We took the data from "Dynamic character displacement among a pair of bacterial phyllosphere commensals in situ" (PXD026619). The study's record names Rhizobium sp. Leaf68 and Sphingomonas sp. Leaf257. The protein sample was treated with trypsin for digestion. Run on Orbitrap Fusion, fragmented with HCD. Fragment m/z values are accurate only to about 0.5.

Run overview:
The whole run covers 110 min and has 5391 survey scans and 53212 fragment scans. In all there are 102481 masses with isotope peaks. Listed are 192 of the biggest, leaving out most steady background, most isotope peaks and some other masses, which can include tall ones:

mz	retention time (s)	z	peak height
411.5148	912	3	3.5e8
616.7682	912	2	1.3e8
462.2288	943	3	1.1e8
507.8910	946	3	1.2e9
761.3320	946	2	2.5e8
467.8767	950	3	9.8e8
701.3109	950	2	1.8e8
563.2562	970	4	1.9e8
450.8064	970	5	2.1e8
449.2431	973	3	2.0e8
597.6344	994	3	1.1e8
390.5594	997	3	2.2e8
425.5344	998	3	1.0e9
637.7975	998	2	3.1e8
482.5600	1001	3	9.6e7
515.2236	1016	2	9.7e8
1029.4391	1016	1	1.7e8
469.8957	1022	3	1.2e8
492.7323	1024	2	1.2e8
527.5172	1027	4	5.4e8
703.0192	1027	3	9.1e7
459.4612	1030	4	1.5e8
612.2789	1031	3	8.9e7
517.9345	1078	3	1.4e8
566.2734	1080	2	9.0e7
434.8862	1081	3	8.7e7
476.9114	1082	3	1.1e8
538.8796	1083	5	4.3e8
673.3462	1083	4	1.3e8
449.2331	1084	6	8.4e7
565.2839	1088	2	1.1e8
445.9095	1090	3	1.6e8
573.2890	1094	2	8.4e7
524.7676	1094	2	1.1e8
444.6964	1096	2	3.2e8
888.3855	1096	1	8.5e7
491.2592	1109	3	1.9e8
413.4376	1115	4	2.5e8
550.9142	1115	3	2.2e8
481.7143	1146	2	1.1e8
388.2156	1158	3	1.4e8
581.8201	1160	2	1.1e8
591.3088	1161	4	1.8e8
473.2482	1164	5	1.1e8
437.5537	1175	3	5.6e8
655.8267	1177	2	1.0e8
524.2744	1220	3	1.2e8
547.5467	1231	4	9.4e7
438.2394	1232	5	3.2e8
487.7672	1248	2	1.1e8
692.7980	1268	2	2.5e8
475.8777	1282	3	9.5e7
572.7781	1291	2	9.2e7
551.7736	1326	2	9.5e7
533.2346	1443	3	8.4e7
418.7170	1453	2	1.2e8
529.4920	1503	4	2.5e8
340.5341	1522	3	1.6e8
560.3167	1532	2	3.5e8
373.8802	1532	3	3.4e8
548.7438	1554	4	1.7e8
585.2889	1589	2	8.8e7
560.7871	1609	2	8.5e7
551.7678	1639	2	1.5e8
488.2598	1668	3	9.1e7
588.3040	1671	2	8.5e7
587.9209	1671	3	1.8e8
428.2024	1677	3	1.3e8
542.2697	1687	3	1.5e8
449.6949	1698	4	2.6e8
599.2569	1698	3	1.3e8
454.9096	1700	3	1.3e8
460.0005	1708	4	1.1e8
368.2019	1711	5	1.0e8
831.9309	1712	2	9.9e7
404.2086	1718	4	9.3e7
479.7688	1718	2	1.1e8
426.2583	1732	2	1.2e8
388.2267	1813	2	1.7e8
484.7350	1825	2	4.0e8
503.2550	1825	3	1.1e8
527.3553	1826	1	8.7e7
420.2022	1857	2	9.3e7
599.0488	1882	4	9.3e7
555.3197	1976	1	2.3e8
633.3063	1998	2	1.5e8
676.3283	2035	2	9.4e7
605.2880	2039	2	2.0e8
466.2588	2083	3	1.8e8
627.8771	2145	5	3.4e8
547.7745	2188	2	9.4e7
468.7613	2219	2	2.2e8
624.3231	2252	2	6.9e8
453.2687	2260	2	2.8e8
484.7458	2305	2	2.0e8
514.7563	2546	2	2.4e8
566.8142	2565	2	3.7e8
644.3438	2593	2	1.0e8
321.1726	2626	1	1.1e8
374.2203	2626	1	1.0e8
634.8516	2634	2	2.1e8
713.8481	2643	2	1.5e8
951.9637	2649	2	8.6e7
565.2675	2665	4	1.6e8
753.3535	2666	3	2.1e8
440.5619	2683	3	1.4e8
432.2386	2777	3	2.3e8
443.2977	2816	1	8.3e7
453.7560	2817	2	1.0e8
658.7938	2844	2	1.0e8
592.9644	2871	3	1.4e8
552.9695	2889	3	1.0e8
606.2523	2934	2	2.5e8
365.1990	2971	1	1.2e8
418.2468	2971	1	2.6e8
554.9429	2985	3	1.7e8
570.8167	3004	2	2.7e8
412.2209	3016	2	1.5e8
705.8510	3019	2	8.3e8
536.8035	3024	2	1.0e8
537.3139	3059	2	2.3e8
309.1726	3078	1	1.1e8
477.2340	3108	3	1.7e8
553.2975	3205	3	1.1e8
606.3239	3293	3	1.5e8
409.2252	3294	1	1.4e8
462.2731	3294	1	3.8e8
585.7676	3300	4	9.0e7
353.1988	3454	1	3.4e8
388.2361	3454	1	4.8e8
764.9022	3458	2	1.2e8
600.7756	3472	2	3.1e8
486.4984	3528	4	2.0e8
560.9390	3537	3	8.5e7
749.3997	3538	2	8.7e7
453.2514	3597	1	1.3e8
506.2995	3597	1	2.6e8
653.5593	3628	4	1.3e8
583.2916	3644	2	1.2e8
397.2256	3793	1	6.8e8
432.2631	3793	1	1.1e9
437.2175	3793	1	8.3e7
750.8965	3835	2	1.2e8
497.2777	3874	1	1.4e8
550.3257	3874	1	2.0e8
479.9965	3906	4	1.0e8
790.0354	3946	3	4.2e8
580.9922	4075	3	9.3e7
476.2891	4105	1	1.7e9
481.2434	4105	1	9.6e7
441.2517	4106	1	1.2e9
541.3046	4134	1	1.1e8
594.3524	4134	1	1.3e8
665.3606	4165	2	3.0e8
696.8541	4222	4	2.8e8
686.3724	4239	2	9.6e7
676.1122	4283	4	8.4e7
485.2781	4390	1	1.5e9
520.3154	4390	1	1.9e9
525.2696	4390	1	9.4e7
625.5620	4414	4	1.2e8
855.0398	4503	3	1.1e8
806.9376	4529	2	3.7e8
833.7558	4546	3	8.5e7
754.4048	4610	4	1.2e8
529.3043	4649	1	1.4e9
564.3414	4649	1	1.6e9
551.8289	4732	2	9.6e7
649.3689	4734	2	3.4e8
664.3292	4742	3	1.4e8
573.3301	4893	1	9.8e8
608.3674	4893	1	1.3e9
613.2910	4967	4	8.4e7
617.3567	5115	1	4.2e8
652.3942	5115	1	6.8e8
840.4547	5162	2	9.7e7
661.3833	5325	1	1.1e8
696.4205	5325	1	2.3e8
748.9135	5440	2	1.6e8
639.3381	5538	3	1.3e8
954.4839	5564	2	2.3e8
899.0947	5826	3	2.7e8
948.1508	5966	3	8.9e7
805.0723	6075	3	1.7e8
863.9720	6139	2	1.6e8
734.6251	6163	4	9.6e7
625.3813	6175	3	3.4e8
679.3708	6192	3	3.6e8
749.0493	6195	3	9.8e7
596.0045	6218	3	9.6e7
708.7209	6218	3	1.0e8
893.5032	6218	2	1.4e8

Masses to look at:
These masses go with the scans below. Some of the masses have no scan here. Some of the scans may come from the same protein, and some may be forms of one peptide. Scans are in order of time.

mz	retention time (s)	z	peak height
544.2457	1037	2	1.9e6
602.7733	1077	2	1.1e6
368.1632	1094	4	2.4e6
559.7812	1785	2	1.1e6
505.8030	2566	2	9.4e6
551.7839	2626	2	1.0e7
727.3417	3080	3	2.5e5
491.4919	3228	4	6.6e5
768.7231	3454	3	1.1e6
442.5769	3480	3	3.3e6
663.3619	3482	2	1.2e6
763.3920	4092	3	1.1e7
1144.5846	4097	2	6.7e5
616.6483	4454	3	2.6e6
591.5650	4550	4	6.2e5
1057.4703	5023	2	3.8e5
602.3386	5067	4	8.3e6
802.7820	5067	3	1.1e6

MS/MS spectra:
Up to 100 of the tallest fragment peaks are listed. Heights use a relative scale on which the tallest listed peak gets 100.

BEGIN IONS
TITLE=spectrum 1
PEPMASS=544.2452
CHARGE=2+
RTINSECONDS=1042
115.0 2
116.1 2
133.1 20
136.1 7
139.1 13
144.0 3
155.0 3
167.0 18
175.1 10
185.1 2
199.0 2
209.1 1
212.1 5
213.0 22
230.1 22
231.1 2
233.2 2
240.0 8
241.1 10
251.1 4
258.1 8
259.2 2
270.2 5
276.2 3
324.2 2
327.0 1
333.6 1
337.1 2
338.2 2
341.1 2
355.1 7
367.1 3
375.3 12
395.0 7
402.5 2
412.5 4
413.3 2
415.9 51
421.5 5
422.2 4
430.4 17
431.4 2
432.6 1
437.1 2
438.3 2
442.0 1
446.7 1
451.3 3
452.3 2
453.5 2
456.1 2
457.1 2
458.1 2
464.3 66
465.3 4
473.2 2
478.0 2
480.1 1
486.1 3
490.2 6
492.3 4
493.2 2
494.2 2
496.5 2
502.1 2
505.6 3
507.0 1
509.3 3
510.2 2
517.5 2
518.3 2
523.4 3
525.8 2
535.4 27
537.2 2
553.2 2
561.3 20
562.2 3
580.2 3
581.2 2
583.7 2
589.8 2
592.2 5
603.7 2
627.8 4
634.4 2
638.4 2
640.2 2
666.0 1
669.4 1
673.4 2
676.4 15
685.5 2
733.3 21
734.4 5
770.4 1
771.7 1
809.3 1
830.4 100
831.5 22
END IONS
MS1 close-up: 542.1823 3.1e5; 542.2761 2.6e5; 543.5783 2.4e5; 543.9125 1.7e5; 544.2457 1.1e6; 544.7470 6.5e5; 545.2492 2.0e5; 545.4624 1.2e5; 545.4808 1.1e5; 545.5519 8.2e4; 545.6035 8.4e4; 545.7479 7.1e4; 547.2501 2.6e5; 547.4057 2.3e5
Candidate: C(+57.02)PPGDADVTR
Confidence: 99%
Next best: none
Source protein: Energy-dependent translational throttle protein EttA (ettA, A0A147J373, Sphingomonas sanguinis)
Fragment ions:
y1 +R	175.1
y2 +T	276.2
y3 +V	375.3
y4 +D	490.2
y5 +A	561.3
y6 +D	676.4
y7 +G	733.3
y8 +P	830.4
y8 2+	415.9
y9 2+ +P	464.3
b2 +C(+57.02)P	258.1
b3 +P	355.1
b2-H2O	240.0
b2-NH3	241.1
b5-H2O	509.3
b6-H2O	580.2
a1	133.1
a2	230.1
p-H2O 2+	535.4
y5 isotope	562.2
y7 isotope	734.4
y8 isotope	831.5

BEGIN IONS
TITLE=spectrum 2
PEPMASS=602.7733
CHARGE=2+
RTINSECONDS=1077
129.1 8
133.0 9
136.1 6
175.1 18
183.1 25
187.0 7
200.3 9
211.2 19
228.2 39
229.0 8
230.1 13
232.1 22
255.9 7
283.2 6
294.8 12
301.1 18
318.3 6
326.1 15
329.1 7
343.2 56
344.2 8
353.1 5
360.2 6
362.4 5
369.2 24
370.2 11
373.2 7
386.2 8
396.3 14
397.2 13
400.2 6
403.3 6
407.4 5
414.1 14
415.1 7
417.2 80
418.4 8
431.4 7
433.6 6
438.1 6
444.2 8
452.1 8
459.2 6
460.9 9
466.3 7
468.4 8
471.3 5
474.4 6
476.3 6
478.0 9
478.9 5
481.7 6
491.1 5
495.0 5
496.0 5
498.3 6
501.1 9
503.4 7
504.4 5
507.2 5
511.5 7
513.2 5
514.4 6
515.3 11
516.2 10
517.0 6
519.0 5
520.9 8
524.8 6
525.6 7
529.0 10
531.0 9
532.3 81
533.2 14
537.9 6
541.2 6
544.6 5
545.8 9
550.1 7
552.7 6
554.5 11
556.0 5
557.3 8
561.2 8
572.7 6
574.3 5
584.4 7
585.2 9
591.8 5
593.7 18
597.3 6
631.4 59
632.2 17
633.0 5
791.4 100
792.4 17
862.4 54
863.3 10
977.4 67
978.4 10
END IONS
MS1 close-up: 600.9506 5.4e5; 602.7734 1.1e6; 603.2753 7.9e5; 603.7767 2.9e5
Candidate: LNDAC(+57.02)VDGQGR
Confidence: 99%
Next best: none
Source protein: SMP-30/gluconolactonase/LRE family protein (N4G62_05140, A0ABU5LNX9, Sphingomonas sanguinis)
Fragment ions:
y1 +R	175.1
y2 +G	232.1
y3 +Q	360.2
y4 +G	417.2
y5 +D	532.3
y6 +V	631.4
y7 +C(+57.02)	791.4
y8 +A	862.4
y9 +D	977.4
b2 +LN	228.2
b3 +D	343.2
b4 +A	414.1
b5 +C(+57.02)	574.3
y4-NH3	400.2
b2-NH3	211.2
b3-NH3	326.1
b5-NH3	557.3
a2	200.3
a4	386.2
b4-H2O or y7 2+	396.3
p-H2O 2+	593.7
y4 isotope	418.4
y5 isotope	533.2
y6 isotope	632.2
y7 isotope	792.4
y8 isotope	863.3
y9 isotope	978.4

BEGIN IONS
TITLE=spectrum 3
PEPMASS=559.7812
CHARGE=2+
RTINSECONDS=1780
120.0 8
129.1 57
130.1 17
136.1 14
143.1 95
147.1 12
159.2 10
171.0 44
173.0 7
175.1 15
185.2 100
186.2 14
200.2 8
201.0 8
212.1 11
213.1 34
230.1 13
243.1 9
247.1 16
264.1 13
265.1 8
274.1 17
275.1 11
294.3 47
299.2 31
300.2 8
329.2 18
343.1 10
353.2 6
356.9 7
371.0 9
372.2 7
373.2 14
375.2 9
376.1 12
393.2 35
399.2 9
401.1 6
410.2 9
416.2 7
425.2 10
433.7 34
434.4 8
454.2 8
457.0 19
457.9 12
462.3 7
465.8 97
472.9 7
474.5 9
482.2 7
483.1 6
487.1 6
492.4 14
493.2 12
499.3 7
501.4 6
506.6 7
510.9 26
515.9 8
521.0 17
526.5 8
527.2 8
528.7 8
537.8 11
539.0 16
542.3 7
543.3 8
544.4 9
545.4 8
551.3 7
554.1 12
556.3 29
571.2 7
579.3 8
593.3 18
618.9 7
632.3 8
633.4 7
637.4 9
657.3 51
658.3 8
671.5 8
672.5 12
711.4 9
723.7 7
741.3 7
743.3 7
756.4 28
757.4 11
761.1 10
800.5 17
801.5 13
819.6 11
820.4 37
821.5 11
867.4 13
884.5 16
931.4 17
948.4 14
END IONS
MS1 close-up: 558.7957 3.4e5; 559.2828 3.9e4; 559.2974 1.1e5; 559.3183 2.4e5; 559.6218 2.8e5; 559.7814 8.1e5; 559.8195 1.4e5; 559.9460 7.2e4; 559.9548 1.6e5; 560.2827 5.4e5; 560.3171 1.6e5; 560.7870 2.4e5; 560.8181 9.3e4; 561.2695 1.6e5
Candidate: AVQYTYVM(+15.99)K
Confidence: 99%
Next best: none
Source protein: Energy-dependent translational throttle protein EttA (ettA, A0A147J373, Sphingomonas sanguinis)
Fragment ions:
y1 +K	147.1
y2 +M(+15.99)	294.3
y3 +V	393.2
y4 +Y	556.3
y5 +T	657.3
y5 2+	329.2
y6 +Y	820.4
y7 +Q	948.4
b2 +AV	171.0
b3 +Q	299.2
b4 +Y	462.3
y1-H2O	129.1
y3-H2O	375.2
y7-NH3	931.4
a2	143.1
imm(Y)	136.1
y5 isotope	658.3
y6 isotope	821.5

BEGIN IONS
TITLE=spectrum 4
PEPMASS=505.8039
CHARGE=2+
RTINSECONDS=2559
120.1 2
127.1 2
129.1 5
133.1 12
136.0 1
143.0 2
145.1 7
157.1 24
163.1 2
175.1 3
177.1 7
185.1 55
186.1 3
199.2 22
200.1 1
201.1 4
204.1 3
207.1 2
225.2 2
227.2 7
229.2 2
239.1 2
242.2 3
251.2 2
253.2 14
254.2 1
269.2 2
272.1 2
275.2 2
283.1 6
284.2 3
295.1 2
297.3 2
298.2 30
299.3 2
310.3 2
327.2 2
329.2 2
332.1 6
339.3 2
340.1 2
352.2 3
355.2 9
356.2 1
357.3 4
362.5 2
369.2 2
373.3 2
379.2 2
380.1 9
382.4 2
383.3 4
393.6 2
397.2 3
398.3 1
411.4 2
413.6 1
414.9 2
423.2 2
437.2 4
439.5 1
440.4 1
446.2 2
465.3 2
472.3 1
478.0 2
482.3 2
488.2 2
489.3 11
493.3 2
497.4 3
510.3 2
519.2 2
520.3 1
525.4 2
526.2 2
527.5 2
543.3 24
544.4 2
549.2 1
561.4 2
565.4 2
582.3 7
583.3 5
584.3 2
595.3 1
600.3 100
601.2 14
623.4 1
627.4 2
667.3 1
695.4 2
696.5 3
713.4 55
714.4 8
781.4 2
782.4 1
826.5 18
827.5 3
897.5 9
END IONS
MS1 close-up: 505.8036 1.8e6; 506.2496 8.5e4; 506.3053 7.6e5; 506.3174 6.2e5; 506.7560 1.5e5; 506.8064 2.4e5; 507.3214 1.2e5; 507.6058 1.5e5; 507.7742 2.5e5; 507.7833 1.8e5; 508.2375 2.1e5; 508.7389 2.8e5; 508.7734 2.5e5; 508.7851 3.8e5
Candidate: IAIIGPNGAGK
Confidence: 99%
Next best: none
Source protein: Energy-dependent translational throttle protein EttA (ettA, A0A147J373, Sphingomonas sanguinis)
Fragment ions:
y2 +GK	204.1
y4 +GA	332.1
y5 +N	446.2
y6 +P	543.3
y6 2+	272.1
y7 +G	600.3
y8 +I	713.4
y8 2+	357.3
y9 +I	826.5
y10 +A	897.5
b2 +IA	185.1
b3 +I	298.2
b4 +I	411.4
b6 +GP	565.4
y7-H2O	582.3
y8-H2O	695.4
y8-NH3	696.5
a2	157.1
a4	383.3
y6 isotope	544.4
y7 isotope	601.2
y8 isotope	714.4
y9 isotope	827.5

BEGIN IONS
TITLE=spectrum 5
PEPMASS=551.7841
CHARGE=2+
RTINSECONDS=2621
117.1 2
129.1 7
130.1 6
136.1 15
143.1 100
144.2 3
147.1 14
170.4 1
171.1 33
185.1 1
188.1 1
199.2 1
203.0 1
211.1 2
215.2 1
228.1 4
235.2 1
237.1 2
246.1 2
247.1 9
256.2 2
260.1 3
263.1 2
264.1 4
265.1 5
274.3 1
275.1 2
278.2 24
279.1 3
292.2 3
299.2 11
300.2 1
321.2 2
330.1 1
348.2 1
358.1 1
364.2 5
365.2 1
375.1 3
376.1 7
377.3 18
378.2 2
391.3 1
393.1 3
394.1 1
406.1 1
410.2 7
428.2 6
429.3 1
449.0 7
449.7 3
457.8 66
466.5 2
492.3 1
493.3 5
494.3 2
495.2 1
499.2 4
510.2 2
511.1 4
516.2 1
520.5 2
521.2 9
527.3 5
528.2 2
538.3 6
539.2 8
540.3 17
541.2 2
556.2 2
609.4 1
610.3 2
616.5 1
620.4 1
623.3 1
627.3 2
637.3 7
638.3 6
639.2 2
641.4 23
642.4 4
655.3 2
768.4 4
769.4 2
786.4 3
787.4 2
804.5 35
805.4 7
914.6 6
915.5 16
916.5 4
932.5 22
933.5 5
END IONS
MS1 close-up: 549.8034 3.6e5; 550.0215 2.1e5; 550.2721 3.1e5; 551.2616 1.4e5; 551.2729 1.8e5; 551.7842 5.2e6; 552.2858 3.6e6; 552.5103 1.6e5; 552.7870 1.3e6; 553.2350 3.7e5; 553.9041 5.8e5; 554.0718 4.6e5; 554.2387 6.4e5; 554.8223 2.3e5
Compared with scan 3, the neutral mass is about 15.99 Da lighter. Recurring here: that scan's b2, b3 and y1. Shifted by that mass: scan 3's y2 to 278.2, y3 to 377.3, y4 to 540.3, y5 to 641.4, y6 to 804.5.
Candidate: AVQYTYVMK
Confidence: 99%
Next best: none
Source protein: Energy-dependent translational throttle protein EttA (ettA, A0A147J373, Sphingomonas sanguinis)
Fragment ions:
y1 +K	147.1
y2 +M	278.2
y3 +V	377.3
y4 +Y	540.3
y5 +T	641.4
y6 +Y	804.5
y7 +Q	932.5
b2 +AV	171.1
b3 +Q	299.2
y1-H2O	129.1
y6-H2O	786.4
y7-NH3	915.5
y7-H2O 2+	457.8
a2	143.1
imm(Y)	136.1
y3 isotope	378.2
y4 isotope	541.2
y5 isotope	642.4
y6-H2O isotope	787.4
y6 isotope	805.4
y7-NH3 isotope	916.5
y7 isotope	933.5

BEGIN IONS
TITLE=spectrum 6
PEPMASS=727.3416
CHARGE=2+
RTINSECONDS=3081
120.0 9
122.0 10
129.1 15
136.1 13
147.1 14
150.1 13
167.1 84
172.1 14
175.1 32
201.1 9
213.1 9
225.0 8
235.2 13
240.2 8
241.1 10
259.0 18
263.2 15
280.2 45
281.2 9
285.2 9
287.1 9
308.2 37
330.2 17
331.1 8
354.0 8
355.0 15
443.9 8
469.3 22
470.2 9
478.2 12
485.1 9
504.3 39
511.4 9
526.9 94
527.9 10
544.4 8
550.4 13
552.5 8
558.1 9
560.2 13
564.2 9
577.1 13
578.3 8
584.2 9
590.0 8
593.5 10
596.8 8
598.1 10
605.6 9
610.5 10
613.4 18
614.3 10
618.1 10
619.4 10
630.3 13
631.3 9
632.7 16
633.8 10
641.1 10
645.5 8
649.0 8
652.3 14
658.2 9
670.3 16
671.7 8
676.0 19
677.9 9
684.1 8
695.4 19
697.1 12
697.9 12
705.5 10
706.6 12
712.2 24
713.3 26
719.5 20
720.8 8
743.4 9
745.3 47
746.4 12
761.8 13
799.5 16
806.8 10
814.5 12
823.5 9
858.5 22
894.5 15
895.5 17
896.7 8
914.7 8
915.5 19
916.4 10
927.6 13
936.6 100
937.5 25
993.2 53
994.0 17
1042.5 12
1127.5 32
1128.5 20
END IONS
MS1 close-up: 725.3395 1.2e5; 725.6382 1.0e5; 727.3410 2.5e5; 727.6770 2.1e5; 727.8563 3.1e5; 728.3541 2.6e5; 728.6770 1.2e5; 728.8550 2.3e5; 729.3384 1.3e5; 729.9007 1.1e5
Candidate: no peptide assigned

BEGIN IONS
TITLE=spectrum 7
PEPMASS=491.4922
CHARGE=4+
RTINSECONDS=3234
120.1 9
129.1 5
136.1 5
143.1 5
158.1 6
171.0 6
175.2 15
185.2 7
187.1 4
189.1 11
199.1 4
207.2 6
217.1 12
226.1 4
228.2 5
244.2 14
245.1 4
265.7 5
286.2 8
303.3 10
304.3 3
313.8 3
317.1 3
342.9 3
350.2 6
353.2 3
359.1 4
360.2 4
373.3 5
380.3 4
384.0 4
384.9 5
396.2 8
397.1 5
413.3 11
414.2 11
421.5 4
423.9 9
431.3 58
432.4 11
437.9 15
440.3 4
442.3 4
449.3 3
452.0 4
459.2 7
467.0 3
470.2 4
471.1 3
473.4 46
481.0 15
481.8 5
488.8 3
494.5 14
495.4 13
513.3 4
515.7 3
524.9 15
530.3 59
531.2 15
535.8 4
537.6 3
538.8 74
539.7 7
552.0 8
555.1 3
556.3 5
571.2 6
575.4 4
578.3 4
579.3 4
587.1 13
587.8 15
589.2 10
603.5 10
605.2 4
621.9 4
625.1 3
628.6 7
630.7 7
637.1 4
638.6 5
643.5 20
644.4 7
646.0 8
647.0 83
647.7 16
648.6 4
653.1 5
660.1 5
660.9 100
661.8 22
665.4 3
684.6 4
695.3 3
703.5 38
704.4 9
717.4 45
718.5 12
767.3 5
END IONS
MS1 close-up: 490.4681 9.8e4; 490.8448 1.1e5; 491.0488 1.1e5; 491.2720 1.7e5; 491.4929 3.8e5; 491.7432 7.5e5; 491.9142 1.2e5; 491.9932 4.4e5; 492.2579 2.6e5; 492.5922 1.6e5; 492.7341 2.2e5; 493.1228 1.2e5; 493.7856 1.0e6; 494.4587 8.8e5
Candidate: unassigned

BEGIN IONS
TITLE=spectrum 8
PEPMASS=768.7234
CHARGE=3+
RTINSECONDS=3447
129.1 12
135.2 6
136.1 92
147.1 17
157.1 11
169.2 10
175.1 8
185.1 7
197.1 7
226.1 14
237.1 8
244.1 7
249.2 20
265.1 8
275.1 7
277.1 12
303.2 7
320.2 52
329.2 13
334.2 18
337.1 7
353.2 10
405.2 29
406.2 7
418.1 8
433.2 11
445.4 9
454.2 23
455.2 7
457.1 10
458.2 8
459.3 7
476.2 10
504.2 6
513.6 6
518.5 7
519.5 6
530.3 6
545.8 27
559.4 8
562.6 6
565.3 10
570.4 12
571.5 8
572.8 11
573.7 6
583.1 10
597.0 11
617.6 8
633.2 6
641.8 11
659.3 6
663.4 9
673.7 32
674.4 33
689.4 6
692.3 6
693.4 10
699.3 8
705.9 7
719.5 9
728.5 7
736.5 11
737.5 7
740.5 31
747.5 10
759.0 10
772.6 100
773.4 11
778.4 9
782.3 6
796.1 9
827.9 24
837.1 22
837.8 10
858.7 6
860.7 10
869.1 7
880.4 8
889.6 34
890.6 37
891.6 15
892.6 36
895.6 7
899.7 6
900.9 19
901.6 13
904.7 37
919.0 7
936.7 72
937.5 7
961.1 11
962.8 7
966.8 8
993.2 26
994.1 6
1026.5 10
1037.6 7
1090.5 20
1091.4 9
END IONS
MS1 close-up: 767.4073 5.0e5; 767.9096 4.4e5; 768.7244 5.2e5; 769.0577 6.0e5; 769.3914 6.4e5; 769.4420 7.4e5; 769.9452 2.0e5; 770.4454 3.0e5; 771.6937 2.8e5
Candidate: VGYLAQEPQLDPSKDVM(+15.99)GNVK
Confidence: 99%
Next best: none
Source protein: Energy-dependent translational throttle protein EttA (ettA, A0A147J373, Sphingomonas sanguinis)
Fragment ions:
y1 +K	147.1
y6	663.4
y7 +D	778.4
y10 +PSK	1090.5
y10 2+	545.8
y14 2+	772.6
y15 2+ +E	837.1
y16 2+ +Q	900.9
y17 2+ +A	936.7
y18 2+ +L	993.2
b2 +VG	157.1
b3 +Y	320.2
b4 +L	433.2
b5 +A	504.2
a4	405.2
a2 or y1-H2O	129.1
imm(Y)	136.1
y10 isotope	1091.4

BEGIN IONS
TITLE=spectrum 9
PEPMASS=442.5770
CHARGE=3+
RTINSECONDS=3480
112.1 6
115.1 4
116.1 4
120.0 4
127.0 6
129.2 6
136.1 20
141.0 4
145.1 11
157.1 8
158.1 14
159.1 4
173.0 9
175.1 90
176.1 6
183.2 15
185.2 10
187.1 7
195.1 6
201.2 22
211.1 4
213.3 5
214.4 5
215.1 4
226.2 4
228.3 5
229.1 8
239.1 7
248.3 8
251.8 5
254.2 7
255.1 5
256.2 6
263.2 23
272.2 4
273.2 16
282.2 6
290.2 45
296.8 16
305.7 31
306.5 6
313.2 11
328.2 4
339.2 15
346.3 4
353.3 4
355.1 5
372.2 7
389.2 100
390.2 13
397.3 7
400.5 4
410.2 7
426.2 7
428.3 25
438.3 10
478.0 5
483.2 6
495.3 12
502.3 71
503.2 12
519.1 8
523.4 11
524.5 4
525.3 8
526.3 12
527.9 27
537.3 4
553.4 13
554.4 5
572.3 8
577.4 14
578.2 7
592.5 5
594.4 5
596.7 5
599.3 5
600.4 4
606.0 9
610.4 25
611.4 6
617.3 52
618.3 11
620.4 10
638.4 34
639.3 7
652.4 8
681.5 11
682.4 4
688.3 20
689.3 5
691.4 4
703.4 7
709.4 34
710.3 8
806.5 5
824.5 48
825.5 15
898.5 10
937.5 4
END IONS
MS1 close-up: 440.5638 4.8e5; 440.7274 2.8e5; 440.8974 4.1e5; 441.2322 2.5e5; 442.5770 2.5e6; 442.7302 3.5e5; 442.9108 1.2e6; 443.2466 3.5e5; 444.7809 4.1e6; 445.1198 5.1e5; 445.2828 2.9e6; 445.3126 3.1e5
Candidate: DGVRPIADLVDR
Confidence: 99%
Next best: none
Source protein: Energy-dependent translational throttle protein EttA (ettA, A0A147J373, Sphingomonas sanguinis)
Fragment ions:
y1 +R	175.1
y2 +D	290.2
y3 +V	389.2
y4 +L	502.3
y5 +D	617.3
y6 +A	688.3
y8 +PI	898.5
y9 2+ +R	527.9
y10 2+ +V	577.4
y11 2+ +G	606.0
b2 +DG	173.0
b4 +VR	428.3
b5 +P	525.3
b5 2+	263.2
b6 +I	638.4
b7 +A	709.4
b8 +D	824.5
b9 +L	937.5
y1-NH3	158.1
y2-NH3	273.2
y3-NH3	372.2
y5-H2O	599.3
b4-H2O	410.2
b6-H2O	620.4
b7-H2O	691.4
b8-H2O	806.5
a2	145.1
y3 isotope	390.2
y4 isotope	503.2
y5 isotope	618.3
b6 isotope	639.3
y6 isotope	689.3
b7 isotope	710.3
b8 isotope	825.5

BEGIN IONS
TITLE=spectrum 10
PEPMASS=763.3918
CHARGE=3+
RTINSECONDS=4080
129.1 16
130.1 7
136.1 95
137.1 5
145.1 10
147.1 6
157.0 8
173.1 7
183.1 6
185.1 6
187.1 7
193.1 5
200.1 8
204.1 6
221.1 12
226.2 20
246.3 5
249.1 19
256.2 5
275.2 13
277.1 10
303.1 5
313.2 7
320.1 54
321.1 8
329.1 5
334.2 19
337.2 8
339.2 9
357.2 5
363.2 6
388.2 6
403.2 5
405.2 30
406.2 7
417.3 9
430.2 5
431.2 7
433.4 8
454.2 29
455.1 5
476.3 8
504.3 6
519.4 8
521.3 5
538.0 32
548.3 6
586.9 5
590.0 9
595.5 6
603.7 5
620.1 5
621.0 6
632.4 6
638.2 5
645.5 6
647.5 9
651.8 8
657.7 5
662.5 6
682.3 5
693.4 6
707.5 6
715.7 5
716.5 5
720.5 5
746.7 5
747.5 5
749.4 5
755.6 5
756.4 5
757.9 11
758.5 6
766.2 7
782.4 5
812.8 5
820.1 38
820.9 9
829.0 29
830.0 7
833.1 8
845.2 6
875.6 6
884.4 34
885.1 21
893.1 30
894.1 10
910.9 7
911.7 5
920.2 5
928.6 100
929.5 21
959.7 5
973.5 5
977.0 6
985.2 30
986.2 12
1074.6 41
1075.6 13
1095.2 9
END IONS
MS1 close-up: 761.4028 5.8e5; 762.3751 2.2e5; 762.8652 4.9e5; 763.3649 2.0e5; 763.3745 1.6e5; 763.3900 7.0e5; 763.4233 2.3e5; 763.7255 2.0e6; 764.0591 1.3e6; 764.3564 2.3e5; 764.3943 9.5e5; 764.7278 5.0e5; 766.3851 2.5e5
Against scan 8, the neutral mass is about 15.99 Da lighter. Recurring here: that scan's b2, b3, b4, b5 and y1. Moved by the same mass, divided by the ion's charge: that scan's y10 to 1074.6, y10 2+ to 538.0, y15 2+ to 829.0, y16 2+ to 893.1, y17 2+ to 928.6.
Candidate: VGYLAQEPQLDPSKDVMGNVK
Confidence: 99%
Next best: none
Source protein: Energy-dependent translational throttle protein EttA (ettA, A0A147J373, Sphingomonas sanguinis)
Fragment ions:
y1 +K	147.1
y2 +V	246.3
y4 +GN	417.3
y5 +M	548.3
y10	1074.6
y10 2+	538.0
y15 2+	829.0
y16 2+ +Q	893.1
y17 2+ +A	928.6
y18 2+ +L	985.2
y20 2+ +GY	1095.2
b2 +VG	157.0
b3 +Y	320.1
b4 +L	433.4
b5 +A	504.3
b6 +Q	632.4
y15-H2O 2+	820.1
a4	405.2
a5	476.3
a2 or y1-H2O	129.1
y6 or b12-H2O 2+	647.5
imm(Y)	136.1
y10 isotope	1075.6

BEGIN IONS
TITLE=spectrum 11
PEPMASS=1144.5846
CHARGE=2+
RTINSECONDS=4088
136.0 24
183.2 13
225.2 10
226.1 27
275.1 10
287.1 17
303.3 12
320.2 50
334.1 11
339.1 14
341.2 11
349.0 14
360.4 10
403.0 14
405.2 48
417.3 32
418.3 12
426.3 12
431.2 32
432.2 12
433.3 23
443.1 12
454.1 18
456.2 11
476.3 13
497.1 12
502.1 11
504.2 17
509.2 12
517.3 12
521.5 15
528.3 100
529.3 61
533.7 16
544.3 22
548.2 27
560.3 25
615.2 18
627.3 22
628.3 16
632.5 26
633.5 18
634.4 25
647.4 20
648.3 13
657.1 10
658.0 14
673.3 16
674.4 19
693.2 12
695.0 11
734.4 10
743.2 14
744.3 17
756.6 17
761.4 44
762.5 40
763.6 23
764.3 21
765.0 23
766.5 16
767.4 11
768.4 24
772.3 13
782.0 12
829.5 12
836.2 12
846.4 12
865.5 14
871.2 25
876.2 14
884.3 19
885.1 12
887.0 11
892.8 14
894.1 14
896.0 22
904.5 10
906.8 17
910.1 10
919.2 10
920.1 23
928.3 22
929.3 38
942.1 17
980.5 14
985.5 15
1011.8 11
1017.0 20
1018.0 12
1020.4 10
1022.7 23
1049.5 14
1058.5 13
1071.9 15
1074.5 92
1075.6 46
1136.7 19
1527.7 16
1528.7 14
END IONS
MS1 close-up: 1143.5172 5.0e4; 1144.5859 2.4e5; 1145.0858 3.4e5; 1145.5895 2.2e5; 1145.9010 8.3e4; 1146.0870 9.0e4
Same neutral mass as scan 10, in a different charge state and at about the same time. Shared peaks include that scan's b3, b4, b5, b6, y4, y5 and y10.
Candidate: VGYLAQEPQLDPSKDVMGNVK
Confidence: 99%
Next best: none
Source protein: Energy-dependent translational throttle protein EttA (ettA, A0A147J373, Sphingomonas sanguinis)
Fragment ions:
y4	417.3
y5 +M	548.2
y6 +V	647.4
y10	1074.5
y14	1527.7
b3 +VGY	320.2
b4 +L	433.3
b5 +A	504.2
b6 +Q	632.5
b7 +E	761.4
b7-NH3	744.3
a4	405.2
a5	476.3
imm(Y)	136.0
y4 isotope	418.3
y10 isotope	1075.6
y14 isotope	1528.7

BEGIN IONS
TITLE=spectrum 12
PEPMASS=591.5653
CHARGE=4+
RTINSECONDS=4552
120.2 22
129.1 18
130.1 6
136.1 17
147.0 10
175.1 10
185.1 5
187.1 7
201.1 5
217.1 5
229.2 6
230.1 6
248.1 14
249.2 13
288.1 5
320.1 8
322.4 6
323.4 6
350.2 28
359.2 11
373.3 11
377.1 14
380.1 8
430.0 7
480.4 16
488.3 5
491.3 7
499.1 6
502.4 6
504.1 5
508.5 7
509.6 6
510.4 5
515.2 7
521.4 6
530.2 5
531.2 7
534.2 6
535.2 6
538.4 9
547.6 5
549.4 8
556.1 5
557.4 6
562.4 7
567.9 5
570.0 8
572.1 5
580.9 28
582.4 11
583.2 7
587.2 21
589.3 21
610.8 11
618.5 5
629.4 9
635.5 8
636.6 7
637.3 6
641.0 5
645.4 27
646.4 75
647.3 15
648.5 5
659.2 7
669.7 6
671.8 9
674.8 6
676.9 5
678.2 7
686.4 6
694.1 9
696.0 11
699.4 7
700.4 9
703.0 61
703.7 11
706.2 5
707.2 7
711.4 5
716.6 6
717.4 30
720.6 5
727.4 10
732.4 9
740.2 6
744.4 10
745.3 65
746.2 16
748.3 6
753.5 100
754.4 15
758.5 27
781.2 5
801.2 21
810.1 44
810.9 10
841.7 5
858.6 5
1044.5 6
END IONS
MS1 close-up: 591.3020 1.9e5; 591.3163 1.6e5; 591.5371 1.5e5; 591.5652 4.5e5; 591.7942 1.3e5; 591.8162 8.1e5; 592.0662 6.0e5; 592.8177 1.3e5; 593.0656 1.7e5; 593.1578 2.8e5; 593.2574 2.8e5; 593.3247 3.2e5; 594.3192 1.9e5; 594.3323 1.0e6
Candidate: RYGPDGVLTDEVRFPVSNITK
Confidence: 99%
Next best: none
Source protein: a variant or close relative of SMP-30/gluconolactonase/LRE family protein (N4G62_05140, A0ABU5LNX9, Sphingomonas sanguinis)
Fragment ions:
y1 +K	147.0
y2 +T	248.1
y7	758.5
y10 2+ +VRF	580.9
y11 2+ +E	645.4
y12 2+ +D	703.0
y13 2+ +T	753.5
y14 2+ +L	810.1
b2 +RY	320.1
b3 +G	377.1
b5 +PD	589.3
b6 +G	646.4
b7 +V	745.3
b7 2+	373.3
b8 +L	858.6
b9 2+ +T	480.4
y9-NH3	1044.5
y13-H2O 2+	744.4
b3-H2O	359.2
b7-H2O	727.4
a7	717.4
a1 or y1-H2O	129.1
p-H2O 4+	587.2
imm(F)	120.2
imm(Y)	136.1
b6 isotope	647.3
b7 isotope	746.2

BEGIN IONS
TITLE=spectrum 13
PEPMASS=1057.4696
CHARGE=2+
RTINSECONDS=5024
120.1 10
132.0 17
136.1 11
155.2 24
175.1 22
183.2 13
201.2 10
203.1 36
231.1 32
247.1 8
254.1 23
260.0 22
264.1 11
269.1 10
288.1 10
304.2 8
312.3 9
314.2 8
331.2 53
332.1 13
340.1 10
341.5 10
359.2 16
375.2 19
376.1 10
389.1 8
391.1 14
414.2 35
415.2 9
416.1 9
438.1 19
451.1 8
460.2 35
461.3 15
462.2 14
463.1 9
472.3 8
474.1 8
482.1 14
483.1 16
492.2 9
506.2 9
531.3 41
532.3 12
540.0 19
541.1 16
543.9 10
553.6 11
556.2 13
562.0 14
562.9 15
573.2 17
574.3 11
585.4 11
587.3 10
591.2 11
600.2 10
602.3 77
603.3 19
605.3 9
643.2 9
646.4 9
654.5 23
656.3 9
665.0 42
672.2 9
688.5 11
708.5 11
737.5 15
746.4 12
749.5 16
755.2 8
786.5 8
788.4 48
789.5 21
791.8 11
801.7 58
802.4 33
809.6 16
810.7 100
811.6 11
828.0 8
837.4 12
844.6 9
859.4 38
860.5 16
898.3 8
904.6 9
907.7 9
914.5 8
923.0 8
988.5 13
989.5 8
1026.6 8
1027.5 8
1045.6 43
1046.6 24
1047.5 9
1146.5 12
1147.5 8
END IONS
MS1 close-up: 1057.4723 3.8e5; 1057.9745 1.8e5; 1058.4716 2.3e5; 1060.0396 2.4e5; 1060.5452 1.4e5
Candidate: VMAGMDTDFTGEAWAAEGVR
Confidence: 99%
Next best: none
Source protein: Energy-dependent translational throttle protein EttA (ettA, A0A147J373, Sphingomonas sanguinis)
Fragment ions:
y1 +R	175.1
y3 +GV	331.2
y4 +E	460.2
y5 +A	531.3
y6 +A	602.3
y7 +W	788.4
y8 +A	859.4
y9 +E	988.5
y10 +G	1045.6
y11 +T	1146.5
b2 +VM	231.1
b4 +AG	359.2
b6 +MD	605.3
y3-NH3	314.2
b6-H2O	587.3
a2	203.1
imm(F)	120.1
y5 isotope	532.3
y6 isotope	603.3
y7 isotope	789.5
y8 isotope	860.5
y9 isotope	989.5
y10 isotope	1046.6
y11 isotope	1147.5

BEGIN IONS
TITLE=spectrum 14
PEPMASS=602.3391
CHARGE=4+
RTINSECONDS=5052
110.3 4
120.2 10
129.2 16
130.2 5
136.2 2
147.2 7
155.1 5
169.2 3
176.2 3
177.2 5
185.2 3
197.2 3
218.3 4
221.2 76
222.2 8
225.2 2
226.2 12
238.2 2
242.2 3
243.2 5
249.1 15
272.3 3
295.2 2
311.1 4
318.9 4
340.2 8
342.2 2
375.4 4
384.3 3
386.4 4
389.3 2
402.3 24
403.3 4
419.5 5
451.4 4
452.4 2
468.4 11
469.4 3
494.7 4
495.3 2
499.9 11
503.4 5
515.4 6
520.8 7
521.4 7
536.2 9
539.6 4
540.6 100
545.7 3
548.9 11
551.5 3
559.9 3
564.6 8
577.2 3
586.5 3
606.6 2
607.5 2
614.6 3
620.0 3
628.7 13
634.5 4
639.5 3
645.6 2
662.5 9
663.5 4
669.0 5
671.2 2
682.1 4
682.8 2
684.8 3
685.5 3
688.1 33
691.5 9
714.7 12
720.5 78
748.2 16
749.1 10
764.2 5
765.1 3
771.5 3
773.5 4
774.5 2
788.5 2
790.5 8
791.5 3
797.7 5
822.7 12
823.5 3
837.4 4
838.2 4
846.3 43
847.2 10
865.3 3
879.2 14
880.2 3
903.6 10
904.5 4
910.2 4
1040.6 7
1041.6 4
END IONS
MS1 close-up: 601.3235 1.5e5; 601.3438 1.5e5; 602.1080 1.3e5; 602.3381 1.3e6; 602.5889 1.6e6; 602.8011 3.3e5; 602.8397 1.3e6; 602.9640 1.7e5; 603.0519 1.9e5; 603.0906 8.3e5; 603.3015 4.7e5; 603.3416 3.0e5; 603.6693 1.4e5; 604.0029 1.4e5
Candidate: TFPGANKPVLNNIHLQFLPSAK
Confidence: 99%
Next best: none
Source protein: Energy-dependent translational throttle protein EttA (ettA, A0A147J373, Sphingomonas sanguinis)
Fragment ions:
y1 +K	147.2
y2 +A	218.3
y4 +PS	402.3
y5 +L	515.4
y6 +F	662.5
y7 +Q	790.5
y8 +L	903.6
y9 +H	1040.6
y11 2+ +NI	634.5
y12 2+ +N	691.5
y13 2+ +L	748.2
y15 2+ +PV	846.3
y16 2+ +K	910.2
y19 3+ +GAN	688.1
y20 3+ +P	720.5
b2 +TF	249.1
y1-H2O	129.2
y4-H2O	384.3
y7-NH3	773.5
a2	221.2
imm(F)	120.2
y6 isotope	663.5
y7-NH3 isotope	774.5
y7 isotope	791.5
y8 isotope	904.5
y9 isotope	1041.6

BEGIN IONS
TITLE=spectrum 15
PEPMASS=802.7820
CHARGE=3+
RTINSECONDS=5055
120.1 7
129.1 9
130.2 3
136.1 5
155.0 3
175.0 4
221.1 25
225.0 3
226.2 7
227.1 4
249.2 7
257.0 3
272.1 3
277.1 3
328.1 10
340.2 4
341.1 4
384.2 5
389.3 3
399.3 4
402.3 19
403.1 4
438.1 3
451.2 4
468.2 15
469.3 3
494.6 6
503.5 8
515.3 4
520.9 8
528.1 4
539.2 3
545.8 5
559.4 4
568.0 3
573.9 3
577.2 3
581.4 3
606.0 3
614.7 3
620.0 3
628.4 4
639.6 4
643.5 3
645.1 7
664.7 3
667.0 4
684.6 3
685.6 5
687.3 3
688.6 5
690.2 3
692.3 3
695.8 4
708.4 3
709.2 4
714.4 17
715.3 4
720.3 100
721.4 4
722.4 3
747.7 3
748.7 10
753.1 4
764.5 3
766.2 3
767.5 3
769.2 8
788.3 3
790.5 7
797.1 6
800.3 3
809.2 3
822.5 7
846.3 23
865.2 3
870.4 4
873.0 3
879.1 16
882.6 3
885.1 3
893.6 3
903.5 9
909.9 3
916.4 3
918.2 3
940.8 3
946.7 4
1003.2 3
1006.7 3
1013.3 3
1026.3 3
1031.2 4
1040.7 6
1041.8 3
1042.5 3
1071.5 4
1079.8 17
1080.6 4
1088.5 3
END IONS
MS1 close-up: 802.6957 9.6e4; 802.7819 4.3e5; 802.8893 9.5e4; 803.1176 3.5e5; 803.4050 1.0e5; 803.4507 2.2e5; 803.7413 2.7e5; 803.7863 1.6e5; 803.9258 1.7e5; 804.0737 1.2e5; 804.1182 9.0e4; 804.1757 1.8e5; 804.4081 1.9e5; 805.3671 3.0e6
Same neutral mass as scan 14, in a different charge state and at about the same time. Shared peaks include that scan's b2, y4, y5, y7, y8, y9, y15 2+ and y20 3+.
Candidate: TFPGANKPVLNNIHLQFLPSAK
Confidence: 99%
Next best: none
Source protein: Energy-dependent translational throttle protein EttA (ettA, A0A147J373, Sphingomonas sanguinis)
Fragment ions:
y4	402.3
y5 +L	515.3
y7 +QF	790.5
y8 +L	903.5
y9 +H	1040.7
y15 2+	846.3
y20 2+	1079.8
y20 3+	720.3
y21 3+ +F	769.2
b2 +TF	249.2
y1-H2O	129.1
b3-H2O	328.1
a2	221.1
y20-H2O 3+ or y20-NH3 3+	714.4
imm(F)	120.1
y4 isotope	403.1
y9 isotope	1041.8

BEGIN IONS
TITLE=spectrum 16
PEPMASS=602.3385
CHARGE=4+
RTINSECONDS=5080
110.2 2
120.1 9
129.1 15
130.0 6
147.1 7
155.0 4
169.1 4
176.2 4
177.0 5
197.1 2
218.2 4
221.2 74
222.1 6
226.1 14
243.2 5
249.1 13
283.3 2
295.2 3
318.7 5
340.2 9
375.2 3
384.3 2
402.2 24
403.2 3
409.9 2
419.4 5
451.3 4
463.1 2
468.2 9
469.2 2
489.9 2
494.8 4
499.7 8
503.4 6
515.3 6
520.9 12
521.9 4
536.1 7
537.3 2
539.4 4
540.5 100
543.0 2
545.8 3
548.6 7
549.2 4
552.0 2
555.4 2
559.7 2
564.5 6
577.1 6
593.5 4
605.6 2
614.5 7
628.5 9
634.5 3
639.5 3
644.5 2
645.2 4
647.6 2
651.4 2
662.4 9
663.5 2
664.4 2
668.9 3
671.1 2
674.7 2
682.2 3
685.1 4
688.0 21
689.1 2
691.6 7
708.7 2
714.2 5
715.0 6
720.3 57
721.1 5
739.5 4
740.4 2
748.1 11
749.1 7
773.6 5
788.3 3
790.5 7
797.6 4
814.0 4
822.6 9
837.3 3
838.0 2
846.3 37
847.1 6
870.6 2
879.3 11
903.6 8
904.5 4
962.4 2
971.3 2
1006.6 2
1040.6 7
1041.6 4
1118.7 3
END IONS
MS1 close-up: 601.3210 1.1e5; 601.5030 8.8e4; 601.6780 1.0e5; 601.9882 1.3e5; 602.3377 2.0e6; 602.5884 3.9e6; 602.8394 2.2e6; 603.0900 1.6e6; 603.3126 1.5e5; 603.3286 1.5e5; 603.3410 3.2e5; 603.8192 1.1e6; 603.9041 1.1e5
The same neutral mass as scan 15, at another charge and at about the same time. Recurring here: scan 15's b2, y4, y5, y7, y8, y9, y15 2+ and y20 3+.
Candidate: TFPGANKPVLNNIHLQFLPSAK
Confidence: 99%
Next best: none
Source protein: Energy-dependent translational throttle protein EttA (ettA, A0A147J373, Sphingomonas sanguinis)
Fragment ions:
y1 +K	147.1
y2 +A	218.2
y4 +PS	402.2
y5 +L	515.3
y6 +F	662.4
y7 +Q	790.5
y8 +L	903.6
y9 +H	1040.6
y9 2+	520.9
y13 2+	748.1
y14 2+ +V	797.6
y15 2+ +P	846.3
y19 3+	688.0
y20 3+ +P	720.3
b2 +TF	249.1
y1-H2O	129.1
a2	221.2
imm(F)	120.1
y6 isotope	663.5
y8 isotope	904.5
y9 isotope	1041.6

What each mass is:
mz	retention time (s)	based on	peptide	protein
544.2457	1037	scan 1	C(+57.02)PPGDADVTR	ettA
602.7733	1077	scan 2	LNDAC(+57.02)VDGQGR	SMP-30/gluconolactonase/LRE family protein (A0ABU5LNX9)
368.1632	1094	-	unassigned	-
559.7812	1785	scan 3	AVQYTYVM(+15.99)K	ettA
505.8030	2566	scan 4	IAIIGPNGAGK	ettA
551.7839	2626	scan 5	AVQYTYVMK	ettA
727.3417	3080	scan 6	unassigned	-
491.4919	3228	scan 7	unassigned	-
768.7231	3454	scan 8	VGYLAQEPQLDPSKDVM(+15.99)GNVK	ettA
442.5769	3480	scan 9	DGVRPIADLVDR	ettA
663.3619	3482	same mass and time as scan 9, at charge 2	DGVRPIADLVDR	ettA
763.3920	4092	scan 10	VGYLAQEPQLDPSKDVMGNVK	ettA
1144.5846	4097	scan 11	VGYLAQEPQLDPSKDVMGNVK	ettA
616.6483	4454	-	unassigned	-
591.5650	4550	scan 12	RYGPDGVLTDEVRFPVSNITK	a variant or close relative of SMP-30/gluconolactonase/LRE family protein (A0ABU5LNX9)
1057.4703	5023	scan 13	VMAGMDTDFTGEAWAAEGVR	ettA
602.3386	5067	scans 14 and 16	TFPGANKPVLNNIHLQFLPSAK	ettA
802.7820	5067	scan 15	TFPGANKPVLNNIHLQFLPSAK	ettA

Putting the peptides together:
- Scans 1, 3, 4, 5, 8, 9, 10, 11, 13, 14, 15 and 16: 7 peptides of Energy-dependent translational throttle protein EttA (ettA, A0A147J373, Sphingomonas sanguinis). These scans cover residues 2-10, 15-47, 53-105 and 157-166 of its 559 residues.
- Scans 2 and 12: 2 peptides of SMP-30/gluconolactonase/LRE family protein (N4G62_05140, A0ABU5LNX9, Sphingomonas sanguinis) or of its close relatives.